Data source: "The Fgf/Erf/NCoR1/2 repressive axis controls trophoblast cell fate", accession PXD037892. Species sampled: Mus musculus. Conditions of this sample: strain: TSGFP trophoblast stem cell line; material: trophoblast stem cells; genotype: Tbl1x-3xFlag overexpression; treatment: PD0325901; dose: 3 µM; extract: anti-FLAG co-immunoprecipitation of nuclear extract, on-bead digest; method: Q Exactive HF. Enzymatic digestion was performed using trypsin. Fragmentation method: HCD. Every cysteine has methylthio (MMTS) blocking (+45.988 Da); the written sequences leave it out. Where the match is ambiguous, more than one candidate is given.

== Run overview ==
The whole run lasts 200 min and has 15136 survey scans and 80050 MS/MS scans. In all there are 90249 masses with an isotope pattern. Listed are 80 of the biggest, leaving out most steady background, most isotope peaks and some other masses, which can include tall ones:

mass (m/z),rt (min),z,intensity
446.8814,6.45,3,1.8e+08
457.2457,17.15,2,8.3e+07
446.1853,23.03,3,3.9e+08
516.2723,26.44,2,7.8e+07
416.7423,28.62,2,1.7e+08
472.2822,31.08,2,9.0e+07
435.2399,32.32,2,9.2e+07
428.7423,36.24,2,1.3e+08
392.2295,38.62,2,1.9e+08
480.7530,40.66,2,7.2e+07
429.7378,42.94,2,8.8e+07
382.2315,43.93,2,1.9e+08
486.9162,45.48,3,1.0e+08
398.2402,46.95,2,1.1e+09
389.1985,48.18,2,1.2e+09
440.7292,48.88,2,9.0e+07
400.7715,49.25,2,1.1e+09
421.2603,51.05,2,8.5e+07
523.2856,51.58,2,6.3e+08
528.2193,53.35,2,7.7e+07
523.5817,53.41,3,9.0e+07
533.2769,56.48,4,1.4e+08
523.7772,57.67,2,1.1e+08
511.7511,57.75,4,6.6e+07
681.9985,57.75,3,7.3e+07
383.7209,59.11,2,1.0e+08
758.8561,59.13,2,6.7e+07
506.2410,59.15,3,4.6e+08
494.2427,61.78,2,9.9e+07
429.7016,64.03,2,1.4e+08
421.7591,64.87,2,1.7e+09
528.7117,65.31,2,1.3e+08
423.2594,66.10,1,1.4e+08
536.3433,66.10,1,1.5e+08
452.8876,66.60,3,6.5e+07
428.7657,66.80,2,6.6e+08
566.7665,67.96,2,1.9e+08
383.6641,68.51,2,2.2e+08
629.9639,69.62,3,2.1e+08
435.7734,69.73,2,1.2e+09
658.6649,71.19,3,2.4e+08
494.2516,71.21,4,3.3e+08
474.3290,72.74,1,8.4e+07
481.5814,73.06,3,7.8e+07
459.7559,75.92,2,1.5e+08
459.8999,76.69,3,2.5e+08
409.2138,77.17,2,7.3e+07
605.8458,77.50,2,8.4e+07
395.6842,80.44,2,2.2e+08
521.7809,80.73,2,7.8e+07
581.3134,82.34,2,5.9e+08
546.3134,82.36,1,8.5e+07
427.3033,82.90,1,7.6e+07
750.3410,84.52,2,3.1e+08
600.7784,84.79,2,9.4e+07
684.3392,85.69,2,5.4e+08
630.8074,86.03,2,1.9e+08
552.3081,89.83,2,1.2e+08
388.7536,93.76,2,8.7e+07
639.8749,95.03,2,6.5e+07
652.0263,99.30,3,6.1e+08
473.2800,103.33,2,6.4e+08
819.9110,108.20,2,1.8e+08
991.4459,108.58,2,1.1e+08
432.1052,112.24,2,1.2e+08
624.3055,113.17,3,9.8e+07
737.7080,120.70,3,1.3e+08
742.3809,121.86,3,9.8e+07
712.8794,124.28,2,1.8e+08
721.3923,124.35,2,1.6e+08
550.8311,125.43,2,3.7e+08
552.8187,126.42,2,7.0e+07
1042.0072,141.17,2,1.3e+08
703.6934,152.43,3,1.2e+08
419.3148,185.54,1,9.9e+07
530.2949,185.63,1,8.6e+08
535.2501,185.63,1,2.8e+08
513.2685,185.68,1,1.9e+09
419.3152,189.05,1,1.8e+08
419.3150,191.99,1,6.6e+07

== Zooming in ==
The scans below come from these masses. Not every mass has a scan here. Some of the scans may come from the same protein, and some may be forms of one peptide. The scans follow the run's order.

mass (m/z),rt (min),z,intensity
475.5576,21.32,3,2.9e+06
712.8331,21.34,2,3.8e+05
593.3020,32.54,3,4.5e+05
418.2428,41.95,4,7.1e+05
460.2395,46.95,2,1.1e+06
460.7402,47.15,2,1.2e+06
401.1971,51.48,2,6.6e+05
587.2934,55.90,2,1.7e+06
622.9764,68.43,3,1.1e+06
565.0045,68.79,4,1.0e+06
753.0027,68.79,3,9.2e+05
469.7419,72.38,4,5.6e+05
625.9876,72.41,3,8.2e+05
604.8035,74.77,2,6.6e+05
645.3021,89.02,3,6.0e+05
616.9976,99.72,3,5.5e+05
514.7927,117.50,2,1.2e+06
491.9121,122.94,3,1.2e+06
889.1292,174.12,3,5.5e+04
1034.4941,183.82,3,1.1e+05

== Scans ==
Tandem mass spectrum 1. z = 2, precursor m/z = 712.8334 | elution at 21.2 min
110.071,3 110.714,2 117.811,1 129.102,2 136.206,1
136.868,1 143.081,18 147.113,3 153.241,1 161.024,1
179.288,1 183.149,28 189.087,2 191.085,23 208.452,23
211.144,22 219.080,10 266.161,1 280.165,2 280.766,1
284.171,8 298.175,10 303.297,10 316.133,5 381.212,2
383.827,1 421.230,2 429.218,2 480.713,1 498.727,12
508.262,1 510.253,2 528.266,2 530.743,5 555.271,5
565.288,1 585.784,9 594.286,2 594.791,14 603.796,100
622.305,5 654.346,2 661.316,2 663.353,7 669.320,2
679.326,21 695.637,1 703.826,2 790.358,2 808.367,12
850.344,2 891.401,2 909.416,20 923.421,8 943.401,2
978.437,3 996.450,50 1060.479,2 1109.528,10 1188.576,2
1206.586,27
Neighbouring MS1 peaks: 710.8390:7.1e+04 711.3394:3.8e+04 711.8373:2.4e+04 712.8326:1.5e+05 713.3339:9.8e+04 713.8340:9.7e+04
Proposed sequence: SMPLSTEGGGSHHK
P(correct): 99%
Source protein: Heterogeneous nuclear ribonucleoprotein L-like (Hnrnpll, Q921F4)
Fragment annotation: 110.07 = imm H; 129.10 = y1-H2O; 147.11 = y1; 183.15 = internal PL-CO; 189.09 = internal ST; 191.09 = a2; 211.14 = internal PL; 219.08 = b2; 266.16 = y2-H2O; 280.17 = internal PLS-H2O; 284.17 = y2; 298.18 = internal PLS; 316.13 = b3; 421.23 = y3; 429.22 = b4; 498.73 = y10 2+; 508.26 = y4; 528.27 = internal PLSTE; 555.27 = y11 2+; 565.29 = y5; 594.79 = y12-H2O 2+; 603.80 = y12 2+; 622.31 = y6; 661.32 = y7-H2O; 669.32 = y13 2+; 679.33 = y7; 703.83 = precursor-H2O 2+; 790.36 = y8-H2O; 808.37 = y8; 891.40 = y9-H2O; 909.42 = y9; 978.44 = y10-H2O; 996.45 = y10; 1109.53 = y11; 1188.58 = y12-H2O; 1206.59 = y12

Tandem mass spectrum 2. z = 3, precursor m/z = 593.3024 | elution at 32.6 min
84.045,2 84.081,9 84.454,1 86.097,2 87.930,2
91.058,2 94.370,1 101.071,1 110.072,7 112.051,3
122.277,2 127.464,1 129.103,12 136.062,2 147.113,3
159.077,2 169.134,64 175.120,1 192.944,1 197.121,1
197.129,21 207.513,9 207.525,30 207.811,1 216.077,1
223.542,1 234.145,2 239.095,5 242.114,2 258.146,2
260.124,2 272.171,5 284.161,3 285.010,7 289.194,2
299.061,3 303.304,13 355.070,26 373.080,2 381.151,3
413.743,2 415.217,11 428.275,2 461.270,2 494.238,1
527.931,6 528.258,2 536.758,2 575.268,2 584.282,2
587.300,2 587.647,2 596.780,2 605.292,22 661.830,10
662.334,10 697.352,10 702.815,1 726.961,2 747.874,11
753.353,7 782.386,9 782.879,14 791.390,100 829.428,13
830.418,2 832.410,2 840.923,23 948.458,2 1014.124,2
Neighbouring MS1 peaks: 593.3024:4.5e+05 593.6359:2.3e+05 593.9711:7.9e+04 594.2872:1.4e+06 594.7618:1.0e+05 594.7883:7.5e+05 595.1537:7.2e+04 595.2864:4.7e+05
Proposed sequence: PVSTALHQDGSQERPR
P(correct): 99%
Source protein: Pleckstrin homology domain-containing family G member 3 (Plekhg3, Q4VAC9)
Fragment annotation: 84.05 = imm E-H2O; 86.10 = imm L/I; 101.07 = imm Q; 110.07 = imm H; 169.13 = a2; 175.12 = y1; 197.13 = b2; 242.11 = internal STA-H2O; 260.12 = internal STA; 272.17 = y2; 284.16 = b3; 381.15 = internal HQD; 415.22 = y7 2+; 428.28 = y3; 494.24 = internal LHQD; 527.93 = y14 3+; 536.76 = y9 2+; 587.30 = precursor-H2O 3+; 596.78 = y10-NH3 2+; 605.29 = y10 2+; 661.83 = y11 2+; 662.33 = y11 2+ iso1; 697.35 = y12 2+; 747.87 = y13 2+; 782.39 = y14-H2O 2+; 782.88 = y14-NH3 2+; 791.39 = y14 2+; 829.43 = y7; 832.41 = y15-NH3 2+; 840.92 = y15 2+

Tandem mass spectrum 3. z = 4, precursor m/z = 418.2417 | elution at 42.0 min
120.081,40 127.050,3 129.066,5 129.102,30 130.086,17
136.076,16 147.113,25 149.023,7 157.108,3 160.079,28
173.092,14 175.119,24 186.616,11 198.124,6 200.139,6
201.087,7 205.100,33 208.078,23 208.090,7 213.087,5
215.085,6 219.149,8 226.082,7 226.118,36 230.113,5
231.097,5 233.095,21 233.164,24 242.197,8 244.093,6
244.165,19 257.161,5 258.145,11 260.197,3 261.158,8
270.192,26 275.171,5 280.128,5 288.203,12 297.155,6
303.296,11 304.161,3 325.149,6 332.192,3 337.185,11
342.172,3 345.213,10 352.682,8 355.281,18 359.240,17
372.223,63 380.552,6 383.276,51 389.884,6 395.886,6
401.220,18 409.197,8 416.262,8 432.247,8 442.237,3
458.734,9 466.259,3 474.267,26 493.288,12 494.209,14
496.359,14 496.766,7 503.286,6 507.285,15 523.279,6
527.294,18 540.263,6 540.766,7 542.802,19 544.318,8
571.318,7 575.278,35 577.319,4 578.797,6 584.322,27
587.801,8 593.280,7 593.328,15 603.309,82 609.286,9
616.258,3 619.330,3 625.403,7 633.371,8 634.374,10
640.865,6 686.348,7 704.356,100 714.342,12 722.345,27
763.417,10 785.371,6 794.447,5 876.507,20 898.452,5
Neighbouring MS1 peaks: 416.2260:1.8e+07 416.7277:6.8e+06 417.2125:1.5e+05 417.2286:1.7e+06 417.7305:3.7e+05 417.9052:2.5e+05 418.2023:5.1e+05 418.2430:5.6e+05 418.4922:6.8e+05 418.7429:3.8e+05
Proposed sequence: RLILENHHATIPQK
P(correct): 99%
Source protein: Pleckstrin homology domain-containing family G member 3 (Plekhg3, Q4VAC9)
Fragment annotation: 129.10 = y1-H2O; 130.09 = y1-NH3; 147.11 = y1; 186.62 = y3 2+; 242.20 = a2; 257.16 = y2-H2O; 258.15 = y2-NH3; 270.19 = b2; 275.17 = y2; 355.28 = a3; 372.22 = y3; 383.28 = b3; 395.89 = b10 3+; 466.26 = y8 2+; 496.36 = b4; 507.29 = b8 2+; 523.28 = y9 2+; 542.80 = b9 2+; 578.80 = y10-H2O 2+; 584.32 = b10-H2O 2+; 587.80 = y10 2+; 593.33 = b10 2+; 625.40 = b5; 640.87 = b11-H2O 2+; 794.45 = y7; 876.51 = b7

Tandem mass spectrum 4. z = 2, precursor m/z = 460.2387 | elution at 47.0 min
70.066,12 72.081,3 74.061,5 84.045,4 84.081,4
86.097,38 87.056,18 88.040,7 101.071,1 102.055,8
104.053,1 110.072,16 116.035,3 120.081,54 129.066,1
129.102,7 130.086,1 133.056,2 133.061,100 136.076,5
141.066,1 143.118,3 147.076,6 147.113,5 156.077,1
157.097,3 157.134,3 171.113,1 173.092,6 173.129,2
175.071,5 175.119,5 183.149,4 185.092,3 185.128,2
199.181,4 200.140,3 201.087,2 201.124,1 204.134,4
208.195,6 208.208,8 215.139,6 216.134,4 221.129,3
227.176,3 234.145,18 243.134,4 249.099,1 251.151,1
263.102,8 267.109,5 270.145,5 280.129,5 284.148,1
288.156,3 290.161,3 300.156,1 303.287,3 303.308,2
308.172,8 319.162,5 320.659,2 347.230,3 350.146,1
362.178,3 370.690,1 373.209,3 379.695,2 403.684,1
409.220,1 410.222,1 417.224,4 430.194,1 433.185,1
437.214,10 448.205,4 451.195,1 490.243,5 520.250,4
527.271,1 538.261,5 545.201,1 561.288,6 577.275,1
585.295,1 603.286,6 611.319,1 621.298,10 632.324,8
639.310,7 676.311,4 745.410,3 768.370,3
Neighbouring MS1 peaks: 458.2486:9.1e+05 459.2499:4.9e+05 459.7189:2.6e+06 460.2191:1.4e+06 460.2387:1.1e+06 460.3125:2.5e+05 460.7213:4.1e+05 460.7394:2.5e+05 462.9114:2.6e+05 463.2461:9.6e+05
Proposed sequence: SSLAIEDGK
P(correct): 99%
Source protein: Pleckstrin homology domain-containing family G member 3 (Plekhg3, Q4VAC9)
Fragment annotation: 84.05 = imm E-H2O; 84.08 = imm K-NH3; 86.10 = imm L/I; 88.04 = imm D; 102.06 = imm E; 129.10 = y1-H2O; 130.09 = y1-NH3; 147.08 = a2; 147.11 = y1; 175.07 = b2; 204.13 = y2; 270.15 = b3-H2O; 288.16 = b3; 319.16 = y3; 373.21 = y7 2+; 430.19 = y4-H2O; 448.21 = y4; 561.29 = y5; 632.32 = y6; 745.41 = y7

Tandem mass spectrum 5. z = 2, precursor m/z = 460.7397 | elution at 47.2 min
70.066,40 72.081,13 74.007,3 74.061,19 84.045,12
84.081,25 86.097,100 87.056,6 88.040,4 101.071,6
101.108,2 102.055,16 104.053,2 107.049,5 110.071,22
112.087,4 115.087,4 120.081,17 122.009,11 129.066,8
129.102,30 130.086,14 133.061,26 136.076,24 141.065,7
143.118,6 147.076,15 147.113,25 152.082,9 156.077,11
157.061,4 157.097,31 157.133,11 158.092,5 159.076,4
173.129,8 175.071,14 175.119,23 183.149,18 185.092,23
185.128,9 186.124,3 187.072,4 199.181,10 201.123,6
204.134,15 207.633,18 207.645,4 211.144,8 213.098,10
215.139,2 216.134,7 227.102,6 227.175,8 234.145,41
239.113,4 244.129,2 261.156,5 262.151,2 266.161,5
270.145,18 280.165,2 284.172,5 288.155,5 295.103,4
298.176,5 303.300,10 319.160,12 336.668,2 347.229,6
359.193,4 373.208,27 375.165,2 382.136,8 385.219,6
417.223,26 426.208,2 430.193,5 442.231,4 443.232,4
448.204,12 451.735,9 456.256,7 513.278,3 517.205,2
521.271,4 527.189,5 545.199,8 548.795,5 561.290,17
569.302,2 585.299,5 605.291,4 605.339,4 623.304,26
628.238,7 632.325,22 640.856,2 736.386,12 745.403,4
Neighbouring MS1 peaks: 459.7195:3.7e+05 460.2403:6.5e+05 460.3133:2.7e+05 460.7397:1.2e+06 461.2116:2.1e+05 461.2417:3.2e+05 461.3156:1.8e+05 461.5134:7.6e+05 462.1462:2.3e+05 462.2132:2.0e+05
Proposed sequence: SSLAIEDGK isolated at M+1
P(correct): 99%
Source protein: Pleckstrin homology domain-containing family G member 3 (Plekhg3, Q4VAC9)
Fragment annotation: 84.05 = imm E-H2O; 84.08 = imm K-NH3; 86.10 = imm L/I; 88.04 = imm D; 101.11 = imm K; 102.06 = imm E; 129.10 = y1-H2O; 130.09 = y1-NH3; 147.08 = a2; 147.11 = y1; 157.06 = b2-H2O; 175.07 = b2; 186.12 = y2-H2O; 204.13 = y2; 270.15 = b3-H2O; 288.16 = b3; 319.16 = y3; 359.19 = b4; 373.21 = y7 2+; 430.19 = y4-H2O; 448.20 = y4; 561.29 = y5; 632.33 = y6; 745.40 = y7

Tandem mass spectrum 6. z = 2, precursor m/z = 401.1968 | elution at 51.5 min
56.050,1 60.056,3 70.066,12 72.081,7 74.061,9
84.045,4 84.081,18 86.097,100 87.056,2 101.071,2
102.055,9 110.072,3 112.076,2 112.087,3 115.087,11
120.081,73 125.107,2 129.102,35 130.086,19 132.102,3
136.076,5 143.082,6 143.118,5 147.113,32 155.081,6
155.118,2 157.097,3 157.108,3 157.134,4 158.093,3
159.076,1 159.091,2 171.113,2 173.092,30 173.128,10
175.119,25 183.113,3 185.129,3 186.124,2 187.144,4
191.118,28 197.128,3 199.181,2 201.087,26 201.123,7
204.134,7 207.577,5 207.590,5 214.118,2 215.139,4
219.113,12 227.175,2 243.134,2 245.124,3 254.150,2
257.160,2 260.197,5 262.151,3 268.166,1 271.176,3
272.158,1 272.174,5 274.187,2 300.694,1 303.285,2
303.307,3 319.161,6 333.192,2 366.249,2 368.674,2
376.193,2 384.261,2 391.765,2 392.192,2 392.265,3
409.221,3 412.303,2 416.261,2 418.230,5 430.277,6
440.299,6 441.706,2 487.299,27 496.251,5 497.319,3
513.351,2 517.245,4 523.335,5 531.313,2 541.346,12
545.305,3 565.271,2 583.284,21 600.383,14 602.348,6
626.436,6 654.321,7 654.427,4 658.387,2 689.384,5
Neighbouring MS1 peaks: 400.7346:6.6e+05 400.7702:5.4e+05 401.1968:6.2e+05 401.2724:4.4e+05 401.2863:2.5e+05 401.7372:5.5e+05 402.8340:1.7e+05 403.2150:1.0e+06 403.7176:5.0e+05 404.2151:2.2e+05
Proposed sequence: FASSFSR
P(correct): 99%
Source protein: Pleckstrin homology domain-containing family G member 3 (Plekhg3, Q4VAC9)
Fragment annotation: 112.09 = imm R-NH3; 120.08 = imm F; 157.11 = y1-H2O; 158.09 = y1-NH3; 175.12 = y1; 191.12 = a2; 219.11 = b2; 245.12 = y2-NH3; 262.15 = y2; 392.19 = precursor-H2O 2+; 409.22 = y3; 496.25 = y4; 565.27 = y5-H2O; 583.28 = y5; 654.32 = y6

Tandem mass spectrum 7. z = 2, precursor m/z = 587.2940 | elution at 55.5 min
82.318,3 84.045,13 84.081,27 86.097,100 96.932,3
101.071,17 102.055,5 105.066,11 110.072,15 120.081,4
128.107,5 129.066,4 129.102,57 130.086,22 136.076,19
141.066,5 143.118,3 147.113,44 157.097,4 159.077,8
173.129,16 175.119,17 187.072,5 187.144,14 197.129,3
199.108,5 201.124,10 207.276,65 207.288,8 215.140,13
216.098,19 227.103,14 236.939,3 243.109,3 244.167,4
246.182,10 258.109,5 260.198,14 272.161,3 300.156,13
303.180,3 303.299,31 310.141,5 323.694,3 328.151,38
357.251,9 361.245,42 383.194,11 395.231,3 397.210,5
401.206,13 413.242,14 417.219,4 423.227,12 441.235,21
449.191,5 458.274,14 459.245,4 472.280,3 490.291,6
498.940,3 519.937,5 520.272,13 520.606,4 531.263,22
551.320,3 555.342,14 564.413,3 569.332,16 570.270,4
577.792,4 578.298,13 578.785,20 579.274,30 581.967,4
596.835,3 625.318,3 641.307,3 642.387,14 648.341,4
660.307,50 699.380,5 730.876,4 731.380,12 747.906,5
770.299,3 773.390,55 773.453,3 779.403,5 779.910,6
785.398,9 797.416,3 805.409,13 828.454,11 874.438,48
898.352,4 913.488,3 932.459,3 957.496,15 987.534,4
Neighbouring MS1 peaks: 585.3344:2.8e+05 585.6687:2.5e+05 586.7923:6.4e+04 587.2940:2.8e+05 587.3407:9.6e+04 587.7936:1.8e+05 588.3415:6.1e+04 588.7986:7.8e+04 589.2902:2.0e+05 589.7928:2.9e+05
Proposed sequence: ADLTLENNQR
P(correct): 99%
Source protein: Pleckstrin homology domain-containing family G member 3 (Plekhg3, Q4VAC9)
Fragment annotation: 84.05 = imm E-H2O; 86.10 = imm L/I; 101.07 = imm Q; 102.06 = imm E; 159.08 = a2; 175.12 = y1; 187.07 = b2; 272.16 = a3; 300.16 = b3; 303.18 = y2; 383.19 = b4-H2O; 401.21 = b4; 417.22 = y3; 531.26 = y4; 578.79 = precursor-NH3 2+; 625.32 = b6-H2O; 660.31 = y5; 773.39 = y6; 874.44 = y7

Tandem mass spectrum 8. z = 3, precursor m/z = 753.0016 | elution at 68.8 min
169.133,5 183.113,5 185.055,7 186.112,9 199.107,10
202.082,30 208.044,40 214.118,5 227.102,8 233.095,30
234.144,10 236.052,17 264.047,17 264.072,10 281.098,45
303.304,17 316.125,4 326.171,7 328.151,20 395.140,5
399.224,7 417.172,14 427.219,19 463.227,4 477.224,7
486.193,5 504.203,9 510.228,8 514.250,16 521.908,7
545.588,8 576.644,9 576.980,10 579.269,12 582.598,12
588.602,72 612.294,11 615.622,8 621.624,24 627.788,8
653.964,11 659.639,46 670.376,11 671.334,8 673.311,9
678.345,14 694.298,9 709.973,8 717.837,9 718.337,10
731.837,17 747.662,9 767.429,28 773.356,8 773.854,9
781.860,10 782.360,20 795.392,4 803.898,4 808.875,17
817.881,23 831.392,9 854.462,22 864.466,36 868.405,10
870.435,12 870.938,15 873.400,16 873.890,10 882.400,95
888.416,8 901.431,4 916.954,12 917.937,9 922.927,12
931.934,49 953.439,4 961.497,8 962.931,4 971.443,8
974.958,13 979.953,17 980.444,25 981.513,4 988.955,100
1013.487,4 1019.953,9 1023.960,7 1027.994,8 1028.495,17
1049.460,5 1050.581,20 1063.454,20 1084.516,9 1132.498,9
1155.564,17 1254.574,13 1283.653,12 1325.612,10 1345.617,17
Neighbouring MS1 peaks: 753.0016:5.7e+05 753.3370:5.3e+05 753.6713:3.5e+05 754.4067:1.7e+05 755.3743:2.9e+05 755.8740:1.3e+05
Proposed sequence: SNNTSKPSHSVDAHTAEVNCL
P(correct): 99%
Source protein: Histone-binding protein RBBP4 (Rbbp4, Q60972)
Fragment annotation: 185.06 = b2-NH3; 202.08 = b2; 214.12 = internal VN; 236.05 = internal NC-CO; 264.05 = internal NC; 281.10 = y2; 316.13 = b3; 395.14 = y3; 417.17 = b4; 477.22 = b9 2+; 486.19 = b5-H2O; 504.20 = b5; 627.79 = b12 2+; 731.84 = b14 2+; 773.36 = b15-H2O 2+; 773.85 = b15-NH3 2+; 782.36 = b15 2+; 808.88 = b16-H2O 2+; 817.88 = b16 2+; 868.41 = y16-H2O 2+; 873.40 = b17-H2O 2+; 873.89 = b17-NH3 2+; 882.40 = b17 2+; 922.93 = b18-H2O 2+; 931.93 = b18 2+; 953.44 = b9; 962.93 = y18-NH3 2+; 971.44 = y18 2+; 979.95 = b19-H2O 2+; 980.44 = b19-NH3 2+; 988.96 = b19 2+; 1019.95 = y19-NH3 2+; 1063.45 = b20 2+; 1254.57 = b12; 1325.61 = b13

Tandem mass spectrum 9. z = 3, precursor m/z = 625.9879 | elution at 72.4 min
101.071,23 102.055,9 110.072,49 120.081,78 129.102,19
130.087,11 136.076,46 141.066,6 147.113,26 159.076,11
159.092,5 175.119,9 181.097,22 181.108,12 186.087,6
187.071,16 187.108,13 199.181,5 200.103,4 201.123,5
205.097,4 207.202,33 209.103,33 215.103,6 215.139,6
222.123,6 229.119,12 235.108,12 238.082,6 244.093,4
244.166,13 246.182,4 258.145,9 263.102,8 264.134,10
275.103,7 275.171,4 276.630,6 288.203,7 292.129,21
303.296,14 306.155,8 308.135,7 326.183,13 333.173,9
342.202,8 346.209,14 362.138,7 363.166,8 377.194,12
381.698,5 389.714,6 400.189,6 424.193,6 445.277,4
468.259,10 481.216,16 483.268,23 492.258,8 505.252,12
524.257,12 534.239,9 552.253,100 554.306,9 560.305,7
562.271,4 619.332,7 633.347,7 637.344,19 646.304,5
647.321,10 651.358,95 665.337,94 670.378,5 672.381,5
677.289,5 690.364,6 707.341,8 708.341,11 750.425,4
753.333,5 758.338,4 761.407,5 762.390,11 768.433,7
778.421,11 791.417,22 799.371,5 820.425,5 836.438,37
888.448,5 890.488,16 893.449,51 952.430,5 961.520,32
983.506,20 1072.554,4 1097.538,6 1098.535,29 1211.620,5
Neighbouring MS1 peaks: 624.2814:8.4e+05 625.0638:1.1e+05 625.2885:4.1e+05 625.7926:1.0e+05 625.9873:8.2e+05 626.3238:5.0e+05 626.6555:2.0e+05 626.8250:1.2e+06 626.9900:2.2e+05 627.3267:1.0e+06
Proposed sequence: HAGSAGALLDFGQPAHAQK
P(correct): 99%
Source protein: Pleckstrin homology domain-containing family G member 3 (Plekhg3, Q4VAC9)
Fragment annotation: 101.07 = imm Q; 110.07 = imm H; 120.08 = imm F; 129.10 = y1-H2O; 130.09 = y1-NH3; 141.07 = internal SA-H2O; 147.11 = y1; 159.08 = internal SA; 181.11 = a2; 186.09 = internal GQ; 200.10 = internal AQ; 201.12 = internal LD-CO; 205.10 = internal FG; 209.10 = b2; 229.12 = internal LD; 235.11 = internal DF-CO; 258.15 = y2-NH3; 263.10 = internal DF; 275.17 = y2; 276.63 = b7 2+; 306.16 = internal PAH; 326.18 = y6 2+; 333.17 = b8 2+; 342.20 = internal LLD; 346.21 = y3; 377.19 = internal PAHA; 381.70 = y7-NH3 2+; 389.71 = b9 2+; 424.19 = b5; 481.22 = b6; 483.27 = y4; 492.26 = y9 2+; 505.25 = internal PAHAQ; 524.26 = a7; 534.24 = b7-H2O; 552.25 = b7; 554.31 = y5; 637.34 = a8; 647.32 = b8-H2O; 651.36 = y6; 665.34 = b8; 750.43 = a9; 778.42 = b9; 836.44 = y8; 893.45 = b10; 983.51 = y9; 1097.54 = b12; 1098.54 = y10; 1211.62 = y11

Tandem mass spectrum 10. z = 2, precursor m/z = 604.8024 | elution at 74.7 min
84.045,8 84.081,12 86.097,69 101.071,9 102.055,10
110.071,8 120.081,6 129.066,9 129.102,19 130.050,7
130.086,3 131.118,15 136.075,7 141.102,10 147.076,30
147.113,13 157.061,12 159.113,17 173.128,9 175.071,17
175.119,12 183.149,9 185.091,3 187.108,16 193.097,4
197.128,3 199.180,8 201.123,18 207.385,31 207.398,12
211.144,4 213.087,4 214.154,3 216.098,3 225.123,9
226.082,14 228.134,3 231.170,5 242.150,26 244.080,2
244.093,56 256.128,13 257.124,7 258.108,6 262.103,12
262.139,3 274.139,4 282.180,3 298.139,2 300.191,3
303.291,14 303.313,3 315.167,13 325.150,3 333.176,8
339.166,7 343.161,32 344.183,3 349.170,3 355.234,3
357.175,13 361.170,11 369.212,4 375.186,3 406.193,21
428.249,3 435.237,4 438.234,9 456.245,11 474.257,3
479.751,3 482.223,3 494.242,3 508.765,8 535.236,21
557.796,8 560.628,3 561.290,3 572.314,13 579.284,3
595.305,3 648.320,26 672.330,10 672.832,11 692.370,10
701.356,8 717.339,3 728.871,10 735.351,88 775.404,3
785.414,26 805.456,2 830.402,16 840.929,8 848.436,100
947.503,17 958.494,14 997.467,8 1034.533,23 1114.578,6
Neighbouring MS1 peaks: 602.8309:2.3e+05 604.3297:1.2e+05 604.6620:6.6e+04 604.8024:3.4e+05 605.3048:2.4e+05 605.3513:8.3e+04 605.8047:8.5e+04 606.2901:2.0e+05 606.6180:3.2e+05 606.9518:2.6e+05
Proposed sequence: SSSVLSLEGSDK
P(correct): 99%
Source protein: Pleckstrin homology domain-containing family G member 3 (Plekhg3, Q4VAC9)
Fragment annotation: 84.05 = imm E-H2O; 84.08 = imm K-NH3; 86.10 = imm L/I; 102.06 = imm E; 129.10 = y1-H2O; 130.09 = y1-NH3; 147.08 = a2; 147.11 = y1; 157.06 = b2-H2O; 159.11 = internal SV-CO; 173.13 = internal LS-CO; 175.07 = b2; 187.11 = internal SV; 201.12 = internal LS; 244.09 = b3-H2O; 256.13 = internal SSV-H2O; 262.10 = b3; 262.14 = y2; 274.14 = internal SSV; 282.18 = internal SVL-H2O; 300.19 = internal SVL; 333.18 = a4; 343.16 = b4-H2O; 349.17 = y3; 361.17 = b4; 406.19 = y4; 456.25 = b5-H2O; 474.26 = b5; 508.77 = y10-H2O 2+; 535.24 = y5; 561.29 = b6; 648.32 = y6; 717.34 = y7-H2O; 735.35 = y7; 848.44 = y8; 947.50 = y9; 1034.53 = y10

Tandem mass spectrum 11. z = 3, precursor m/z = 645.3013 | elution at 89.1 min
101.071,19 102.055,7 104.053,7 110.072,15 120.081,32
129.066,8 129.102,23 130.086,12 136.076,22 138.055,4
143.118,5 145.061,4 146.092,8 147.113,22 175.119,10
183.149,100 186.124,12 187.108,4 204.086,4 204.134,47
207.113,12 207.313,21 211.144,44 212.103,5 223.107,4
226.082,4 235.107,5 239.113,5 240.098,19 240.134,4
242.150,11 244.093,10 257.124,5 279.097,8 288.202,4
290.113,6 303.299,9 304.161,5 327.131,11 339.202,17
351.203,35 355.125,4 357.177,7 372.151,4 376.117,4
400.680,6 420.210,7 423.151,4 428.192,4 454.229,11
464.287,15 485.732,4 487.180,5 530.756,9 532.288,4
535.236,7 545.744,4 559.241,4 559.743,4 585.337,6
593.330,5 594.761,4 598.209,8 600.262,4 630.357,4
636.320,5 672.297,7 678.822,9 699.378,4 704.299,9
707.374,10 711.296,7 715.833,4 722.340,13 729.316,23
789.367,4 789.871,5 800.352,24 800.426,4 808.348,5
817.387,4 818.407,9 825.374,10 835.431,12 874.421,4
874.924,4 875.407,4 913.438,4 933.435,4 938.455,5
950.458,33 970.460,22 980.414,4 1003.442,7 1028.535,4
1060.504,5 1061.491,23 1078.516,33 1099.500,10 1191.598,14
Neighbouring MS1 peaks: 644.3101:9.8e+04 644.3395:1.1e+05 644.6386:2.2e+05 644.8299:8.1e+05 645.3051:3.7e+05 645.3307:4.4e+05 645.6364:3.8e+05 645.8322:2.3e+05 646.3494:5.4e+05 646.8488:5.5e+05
Proposed sequence: QQSFSGSLEGLAGHDGSEK
P(correct): 99%
Source protein: Pleckstrin homology domain-containing family G member 3 (Plekhg3, Q4VAC9)
Fragment annotation: 101.07 = a1; 102.06 = imm E; 110.07 = imm H; 120.08 = imm F; 129.10 = y1-H2O; 130.09 = y1-NH3; 147.11 = y1; 239.11 = b2-H2O; 240.10 = b2-NH3; 242.15 = internal GLA; 257.12 = b2; 327.13 = b3-NH3; 400.68 = y8 2+; 420.21 = y4; 485.73 = y10 2+; 535.24 = y5; 672.30 = y6; 678.82 = y14 2+; 704.30 = b7-H2O; 722.34 = y15 2+; 729.32 = y7; 800.35 = y8; 817.39 = b8-H2O; 913.44 = y9; 970.46 = y10; 1003.44 = b10-H2O; 1099.50 = y11

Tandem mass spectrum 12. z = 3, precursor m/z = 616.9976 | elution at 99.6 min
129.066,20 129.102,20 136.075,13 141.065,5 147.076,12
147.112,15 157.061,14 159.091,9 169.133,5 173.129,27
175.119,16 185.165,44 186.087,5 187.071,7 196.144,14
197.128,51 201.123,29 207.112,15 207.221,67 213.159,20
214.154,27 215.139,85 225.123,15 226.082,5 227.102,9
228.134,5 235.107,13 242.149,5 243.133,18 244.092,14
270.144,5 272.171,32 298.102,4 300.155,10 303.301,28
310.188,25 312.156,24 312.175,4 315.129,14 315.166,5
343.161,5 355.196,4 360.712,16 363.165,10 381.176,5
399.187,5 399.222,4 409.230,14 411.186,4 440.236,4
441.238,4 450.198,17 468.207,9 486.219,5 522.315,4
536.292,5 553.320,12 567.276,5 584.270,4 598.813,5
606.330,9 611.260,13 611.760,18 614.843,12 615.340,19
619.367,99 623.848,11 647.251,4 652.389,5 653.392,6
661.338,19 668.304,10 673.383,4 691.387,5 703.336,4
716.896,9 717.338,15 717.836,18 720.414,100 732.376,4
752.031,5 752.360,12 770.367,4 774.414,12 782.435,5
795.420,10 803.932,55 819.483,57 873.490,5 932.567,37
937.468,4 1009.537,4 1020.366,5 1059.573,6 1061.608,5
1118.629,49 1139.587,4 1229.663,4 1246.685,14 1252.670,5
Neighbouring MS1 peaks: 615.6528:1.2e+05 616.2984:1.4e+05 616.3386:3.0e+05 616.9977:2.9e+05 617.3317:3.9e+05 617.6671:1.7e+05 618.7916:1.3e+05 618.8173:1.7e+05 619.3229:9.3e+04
Proposed sequence: ELSSSVQGELVTPLHPR
P(correct): 99%
Source protein: Pleckstrin homology domain-containing family G member 3 (Plekhg3, Q4VAC9)
Fragment annotation: 173.13 = internal LS-CO; 175.12 = y1; 185.17 = internal LV-CO; 186.09 = internal QG; 187.07 = internal GE; 201.12 = internal LS; 213.16 = internal LV; 215.14 = a2; 225.12 = b2-H2O; 228.13 = internal VQ; 243.13 = b2; 272.17 = y2; 300.16 = internal GEL; 310.19 = y5 2+; 312.16 = b3-H2O; 315.13 = internal QGE; 315.17 = internal SVQ; 360.71 = y6 2+; 399.19 = b4-H2O; 399.22 = internal GELV; 409.23 = y3; 486.22 = b5-H2O; 522.32 = y4; 536.29 = y15 3+; 614.84 = y11-H2O 2+; 615.34 = y11-NH3 2+; 619.37 = y5; 623.85 = y11 2+; 673.38 = y12 2+; 716.90 = y13 2+; 720.41 = y6; 770.37 = b8-H2O; 795.42 = y15-NH3 2+; 803.93 = y15 2+; 819.48 = y7; 932.57 = y8; 1061.61 = y9; 1118.63 = y10; 1229.66 = y11-NH3; 1246.69 = y11

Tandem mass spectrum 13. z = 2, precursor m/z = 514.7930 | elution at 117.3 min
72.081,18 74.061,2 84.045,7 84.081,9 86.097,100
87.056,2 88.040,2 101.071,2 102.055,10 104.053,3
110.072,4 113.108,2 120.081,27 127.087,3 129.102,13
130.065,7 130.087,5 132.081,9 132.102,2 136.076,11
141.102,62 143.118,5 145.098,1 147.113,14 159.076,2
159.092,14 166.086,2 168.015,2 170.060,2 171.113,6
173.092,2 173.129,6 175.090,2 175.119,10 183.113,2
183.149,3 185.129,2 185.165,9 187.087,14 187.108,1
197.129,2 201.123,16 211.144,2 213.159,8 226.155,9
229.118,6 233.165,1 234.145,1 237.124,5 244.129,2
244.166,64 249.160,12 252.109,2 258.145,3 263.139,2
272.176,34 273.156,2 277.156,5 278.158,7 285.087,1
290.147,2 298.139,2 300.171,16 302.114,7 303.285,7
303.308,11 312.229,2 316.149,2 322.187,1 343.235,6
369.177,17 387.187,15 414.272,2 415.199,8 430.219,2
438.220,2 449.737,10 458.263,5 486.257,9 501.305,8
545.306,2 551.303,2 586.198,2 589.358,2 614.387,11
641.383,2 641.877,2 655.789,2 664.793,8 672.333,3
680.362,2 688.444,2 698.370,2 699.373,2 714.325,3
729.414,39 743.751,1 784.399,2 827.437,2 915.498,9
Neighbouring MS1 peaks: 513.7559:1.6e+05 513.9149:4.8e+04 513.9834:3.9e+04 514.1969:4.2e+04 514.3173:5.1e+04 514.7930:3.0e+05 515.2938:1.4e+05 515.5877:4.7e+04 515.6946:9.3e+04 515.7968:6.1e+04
Proposed sequence: LWDISAVPK
P(correct): 99%
Source protein: Histone-binding protein RBBP4 (Rbbp4, Q60972)
Fragment annotation: 72.08 = imm V; 84.08 = imm K-NH3; 86.10 = imm L/I; 88.04 = imm D; 129.10 = y1-H2O; 130.09 = y1-NH3; 143.12 = internal AV-CO; 147.11 = y1; 159.08 = internal SA; 159.09 = imm W; 171.11 = internal AV; 173.13 = internal IS-CO; 183.11 = internal IS-H2O; 197.13 = internal VP; 201.12 = internal IS; 226.16 = y2-H2O; 229.12 = internal DI; 244.17 = y2; 258.15 = internal SAV; 272.18 = a2; 298.14 = internal DIS-H2O; 300.17 = b2; 302.11 = internal WD; 316.15 = internal DIS; 343.24 = y3; 387.19 = internal DISA; 414.27 = y4; 415.20 = b3; 449.74 = y8-NH3 2+; 501.31 = y5; 614.39 = y6; 729.41 = y7; 915.50 = y8

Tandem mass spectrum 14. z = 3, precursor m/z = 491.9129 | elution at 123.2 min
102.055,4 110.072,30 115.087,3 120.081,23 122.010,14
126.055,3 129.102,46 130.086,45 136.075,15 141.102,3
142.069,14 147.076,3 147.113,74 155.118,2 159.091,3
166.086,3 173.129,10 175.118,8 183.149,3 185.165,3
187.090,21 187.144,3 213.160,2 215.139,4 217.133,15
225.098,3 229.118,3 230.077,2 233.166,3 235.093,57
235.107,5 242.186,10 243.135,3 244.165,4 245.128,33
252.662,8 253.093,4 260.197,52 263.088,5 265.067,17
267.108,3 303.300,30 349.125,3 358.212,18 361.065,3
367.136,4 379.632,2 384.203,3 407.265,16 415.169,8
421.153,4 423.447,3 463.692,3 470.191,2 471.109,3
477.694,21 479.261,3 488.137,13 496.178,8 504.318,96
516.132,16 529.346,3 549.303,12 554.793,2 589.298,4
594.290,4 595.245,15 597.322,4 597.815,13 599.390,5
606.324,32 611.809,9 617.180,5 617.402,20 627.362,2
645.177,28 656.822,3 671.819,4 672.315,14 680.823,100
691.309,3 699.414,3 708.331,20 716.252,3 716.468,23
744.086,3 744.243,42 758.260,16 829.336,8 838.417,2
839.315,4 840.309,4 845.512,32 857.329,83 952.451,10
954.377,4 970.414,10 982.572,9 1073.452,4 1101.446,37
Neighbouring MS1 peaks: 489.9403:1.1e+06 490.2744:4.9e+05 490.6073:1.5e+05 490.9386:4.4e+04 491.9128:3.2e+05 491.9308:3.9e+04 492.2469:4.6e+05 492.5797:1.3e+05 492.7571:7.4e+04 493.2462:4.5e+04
Proposed sequence: LCNDHEVLPFIK
P(correct): 99%
Source protein: Heterogeneous nuclear ribonucleoprotein L-like (Hnrnpll, Q921F4)
Fragment annotation: 102.06 = imm E; 110.07 = imm H; 120.08 = imm F; 129.10 = y1-H2O; 130.09 = y1-NH3; 147.11 = y1; 185.17 = internal VL-CO; 213.16 = internal VL; 217.13 = internal PF-CO; 225.10 = internal DH-CO; 229.12 = internal EV; 230.08 = internal ND; 235.09 = a2; 242.19 = y2-H2O; 245.13 = internal PF; 252.66 = y4 2+; 253.09 = internal DH; 260.20 = y2; 263.09 = b2; 267.11 = internal HE; 358.21 = internal LPF; 367.14 = internal NDH; 379.63 = b6 2+; 407.27 = y3; 479.26 = internal HEVL; 496.18 = internal NDHE; 504.32 = y4; 516.13 = internal CNDH; 549.30 = y9 2+; 597.32 = y10-H2O 2+; 597.82 = y10-NH3 2+; 606.32 = y10 2+; 617.40 = y5; 671.82 = y11-H2O 2+; 672.32 = y11-NH3 2+; 680.82 = y11 2+; 716.47 = y6; 758.26 = b6; 829.34 = a7; 839.32 = b7-H2O; 840.31 = b7-NH3; 845.51 = y7; 857.33 = b7; 970.41 = b8; 982.57 = y8

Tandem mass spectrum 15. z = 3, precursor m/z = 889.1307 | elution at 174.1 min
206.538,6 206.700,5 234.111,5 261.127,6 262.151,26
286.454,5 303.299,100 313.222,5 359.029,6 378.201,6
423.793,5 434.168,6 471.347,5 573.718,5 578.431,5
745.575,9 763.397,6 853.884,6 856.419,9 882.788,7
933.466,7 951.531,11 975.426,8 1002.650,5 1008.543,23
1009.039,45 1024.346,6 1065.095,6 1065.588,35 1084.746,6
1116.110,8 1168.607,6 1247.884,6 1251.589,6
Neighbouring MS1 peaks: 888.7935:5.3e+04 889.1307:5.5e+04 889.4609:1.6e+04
Proposed sequence: unidentified

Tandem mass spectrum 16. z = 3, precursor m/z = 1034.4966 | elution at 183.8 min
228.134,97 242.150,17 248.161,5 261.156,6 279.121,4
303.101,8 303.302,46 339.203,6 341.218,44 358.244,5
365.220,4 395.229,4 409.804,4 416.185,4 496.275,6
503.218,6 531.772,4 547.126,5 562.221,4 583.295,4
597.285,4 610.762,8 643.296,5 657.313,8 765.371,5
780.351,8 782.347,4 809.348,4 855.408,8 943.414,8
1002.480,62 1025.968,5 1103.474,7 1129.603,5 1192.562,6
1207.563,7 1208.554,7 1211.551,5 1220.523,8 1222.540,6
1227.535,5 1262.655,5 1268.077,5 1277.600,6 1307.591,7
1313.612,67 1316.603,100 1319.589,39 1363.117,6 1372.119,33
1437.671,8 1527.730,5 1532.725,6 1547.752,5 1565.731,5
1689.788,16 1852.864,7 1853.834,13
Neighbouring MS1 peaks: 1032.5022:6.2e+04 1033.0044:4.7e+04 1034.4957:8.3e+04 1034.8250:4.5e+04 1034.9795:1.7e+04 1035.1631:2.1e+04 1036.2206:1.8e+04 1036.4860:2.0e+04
Proposed sequence: NIIQPPSCVLHYYNVPLCVTEETFTK isolated at M+1
P(correct): 85%
Source protein: Heterogeneous nuclear ribonucleoprotein L-like (Hnrnpll, Q921F4)
Fragment annotation: 228.13 = b2; 242.15 = internal IQ; 248.16 = y2; 339.20 = internal IQP; 341.22 = b3; 395.23 = y3; 496.28 = y4; 643.30 = internal PPSCVL; 657.31 = y11 2+; 855.41 = y7; 1103.47 = y9; 1268.08 = y21 2+; 1307.59 = y22-H2O 2+; 1313.61 = y11; 1316.60 = y22 2+; 1372.12 = y23-NH3 2+; 1689.79 = y14; 1852.86 = y15

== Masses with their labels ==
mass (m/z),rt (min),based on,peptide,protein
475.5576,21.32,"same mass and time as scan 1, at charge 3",SMPLSTEGGGSHHK,Hnrnpll
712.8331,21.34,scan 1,SMPLSTEGGGSHHK,Hnrnpll
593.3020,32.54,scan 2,PVSTALHQDGSQERPR,Plekhg3
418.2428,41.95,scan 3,RLILENHHATIPQK,Plekhg3
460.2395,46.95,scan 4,SSLAIEDGK,Plekhg3
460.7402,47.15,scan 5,SSLAIEDGK isolated at M+1,Plekhg3
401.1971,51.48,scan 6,FASSFSR,Plekhg3
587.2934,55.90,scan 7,ADLTLENNQR,Plekhg3
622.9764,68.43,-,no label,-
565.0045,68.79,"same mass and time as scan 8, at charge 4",SNNTSKPSHSVDAHTAEVNCL,Rbbp4
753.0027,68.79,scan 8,SNNTSKPSHSVDAHTAEVNCL,Rbbp4
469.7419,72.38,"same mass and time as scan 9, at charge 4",HAGSAGALLDFGQPAHAQK,Plekhg3
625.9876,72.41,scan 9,HAGSAGALLDFGQPAHAQK,Plekhg3
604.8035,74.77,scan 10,SSSVLSLEGSDK,Plekhg3
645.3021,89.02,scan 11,QQSFSGSLEGLAGHDGSEK,Plekhg3
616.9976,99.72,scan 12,ELSSSVQGELVTPLHPR,Plekhg3
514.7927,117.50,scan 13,LWDISAVPK,Rbbp4
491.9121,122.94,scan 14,LCNDHEVLPFIK,Hnrnpll
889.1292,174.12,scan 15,no label,-
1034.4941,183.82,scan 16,NIIQPPSCVLHYYNVPLCVTEETFTK isolated at M+1,Hnrnpll

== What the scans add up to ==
- Scans 1, 14 and 16: 3 peptides of Heterogeneous nuclear ribonucleoprotein L-like (Hnrnpll, Q921F4). These scans cover residues 107-120 and 496-533 of its 591 residues.
- Scans 2, 3, 4, 5, 6, 7, 9, 10, 11 and 12: 9 peptides of Pleckstrin homology domain-containing family G member 3 (Plekhg3, Q4VAC9). These scans cover residues 2-17, 391-404, 499-517, 544-562, 728-734, 736-744, 757-768, 1010-1026 and 1256-1265 of its 1341 residues.
- Scans 8 and 13: 2 peptides of Histone-binding protein RBBP4 (Rbbp4, Q60972). These scans cover residues 204-212 and 259-279 of its 425 residues.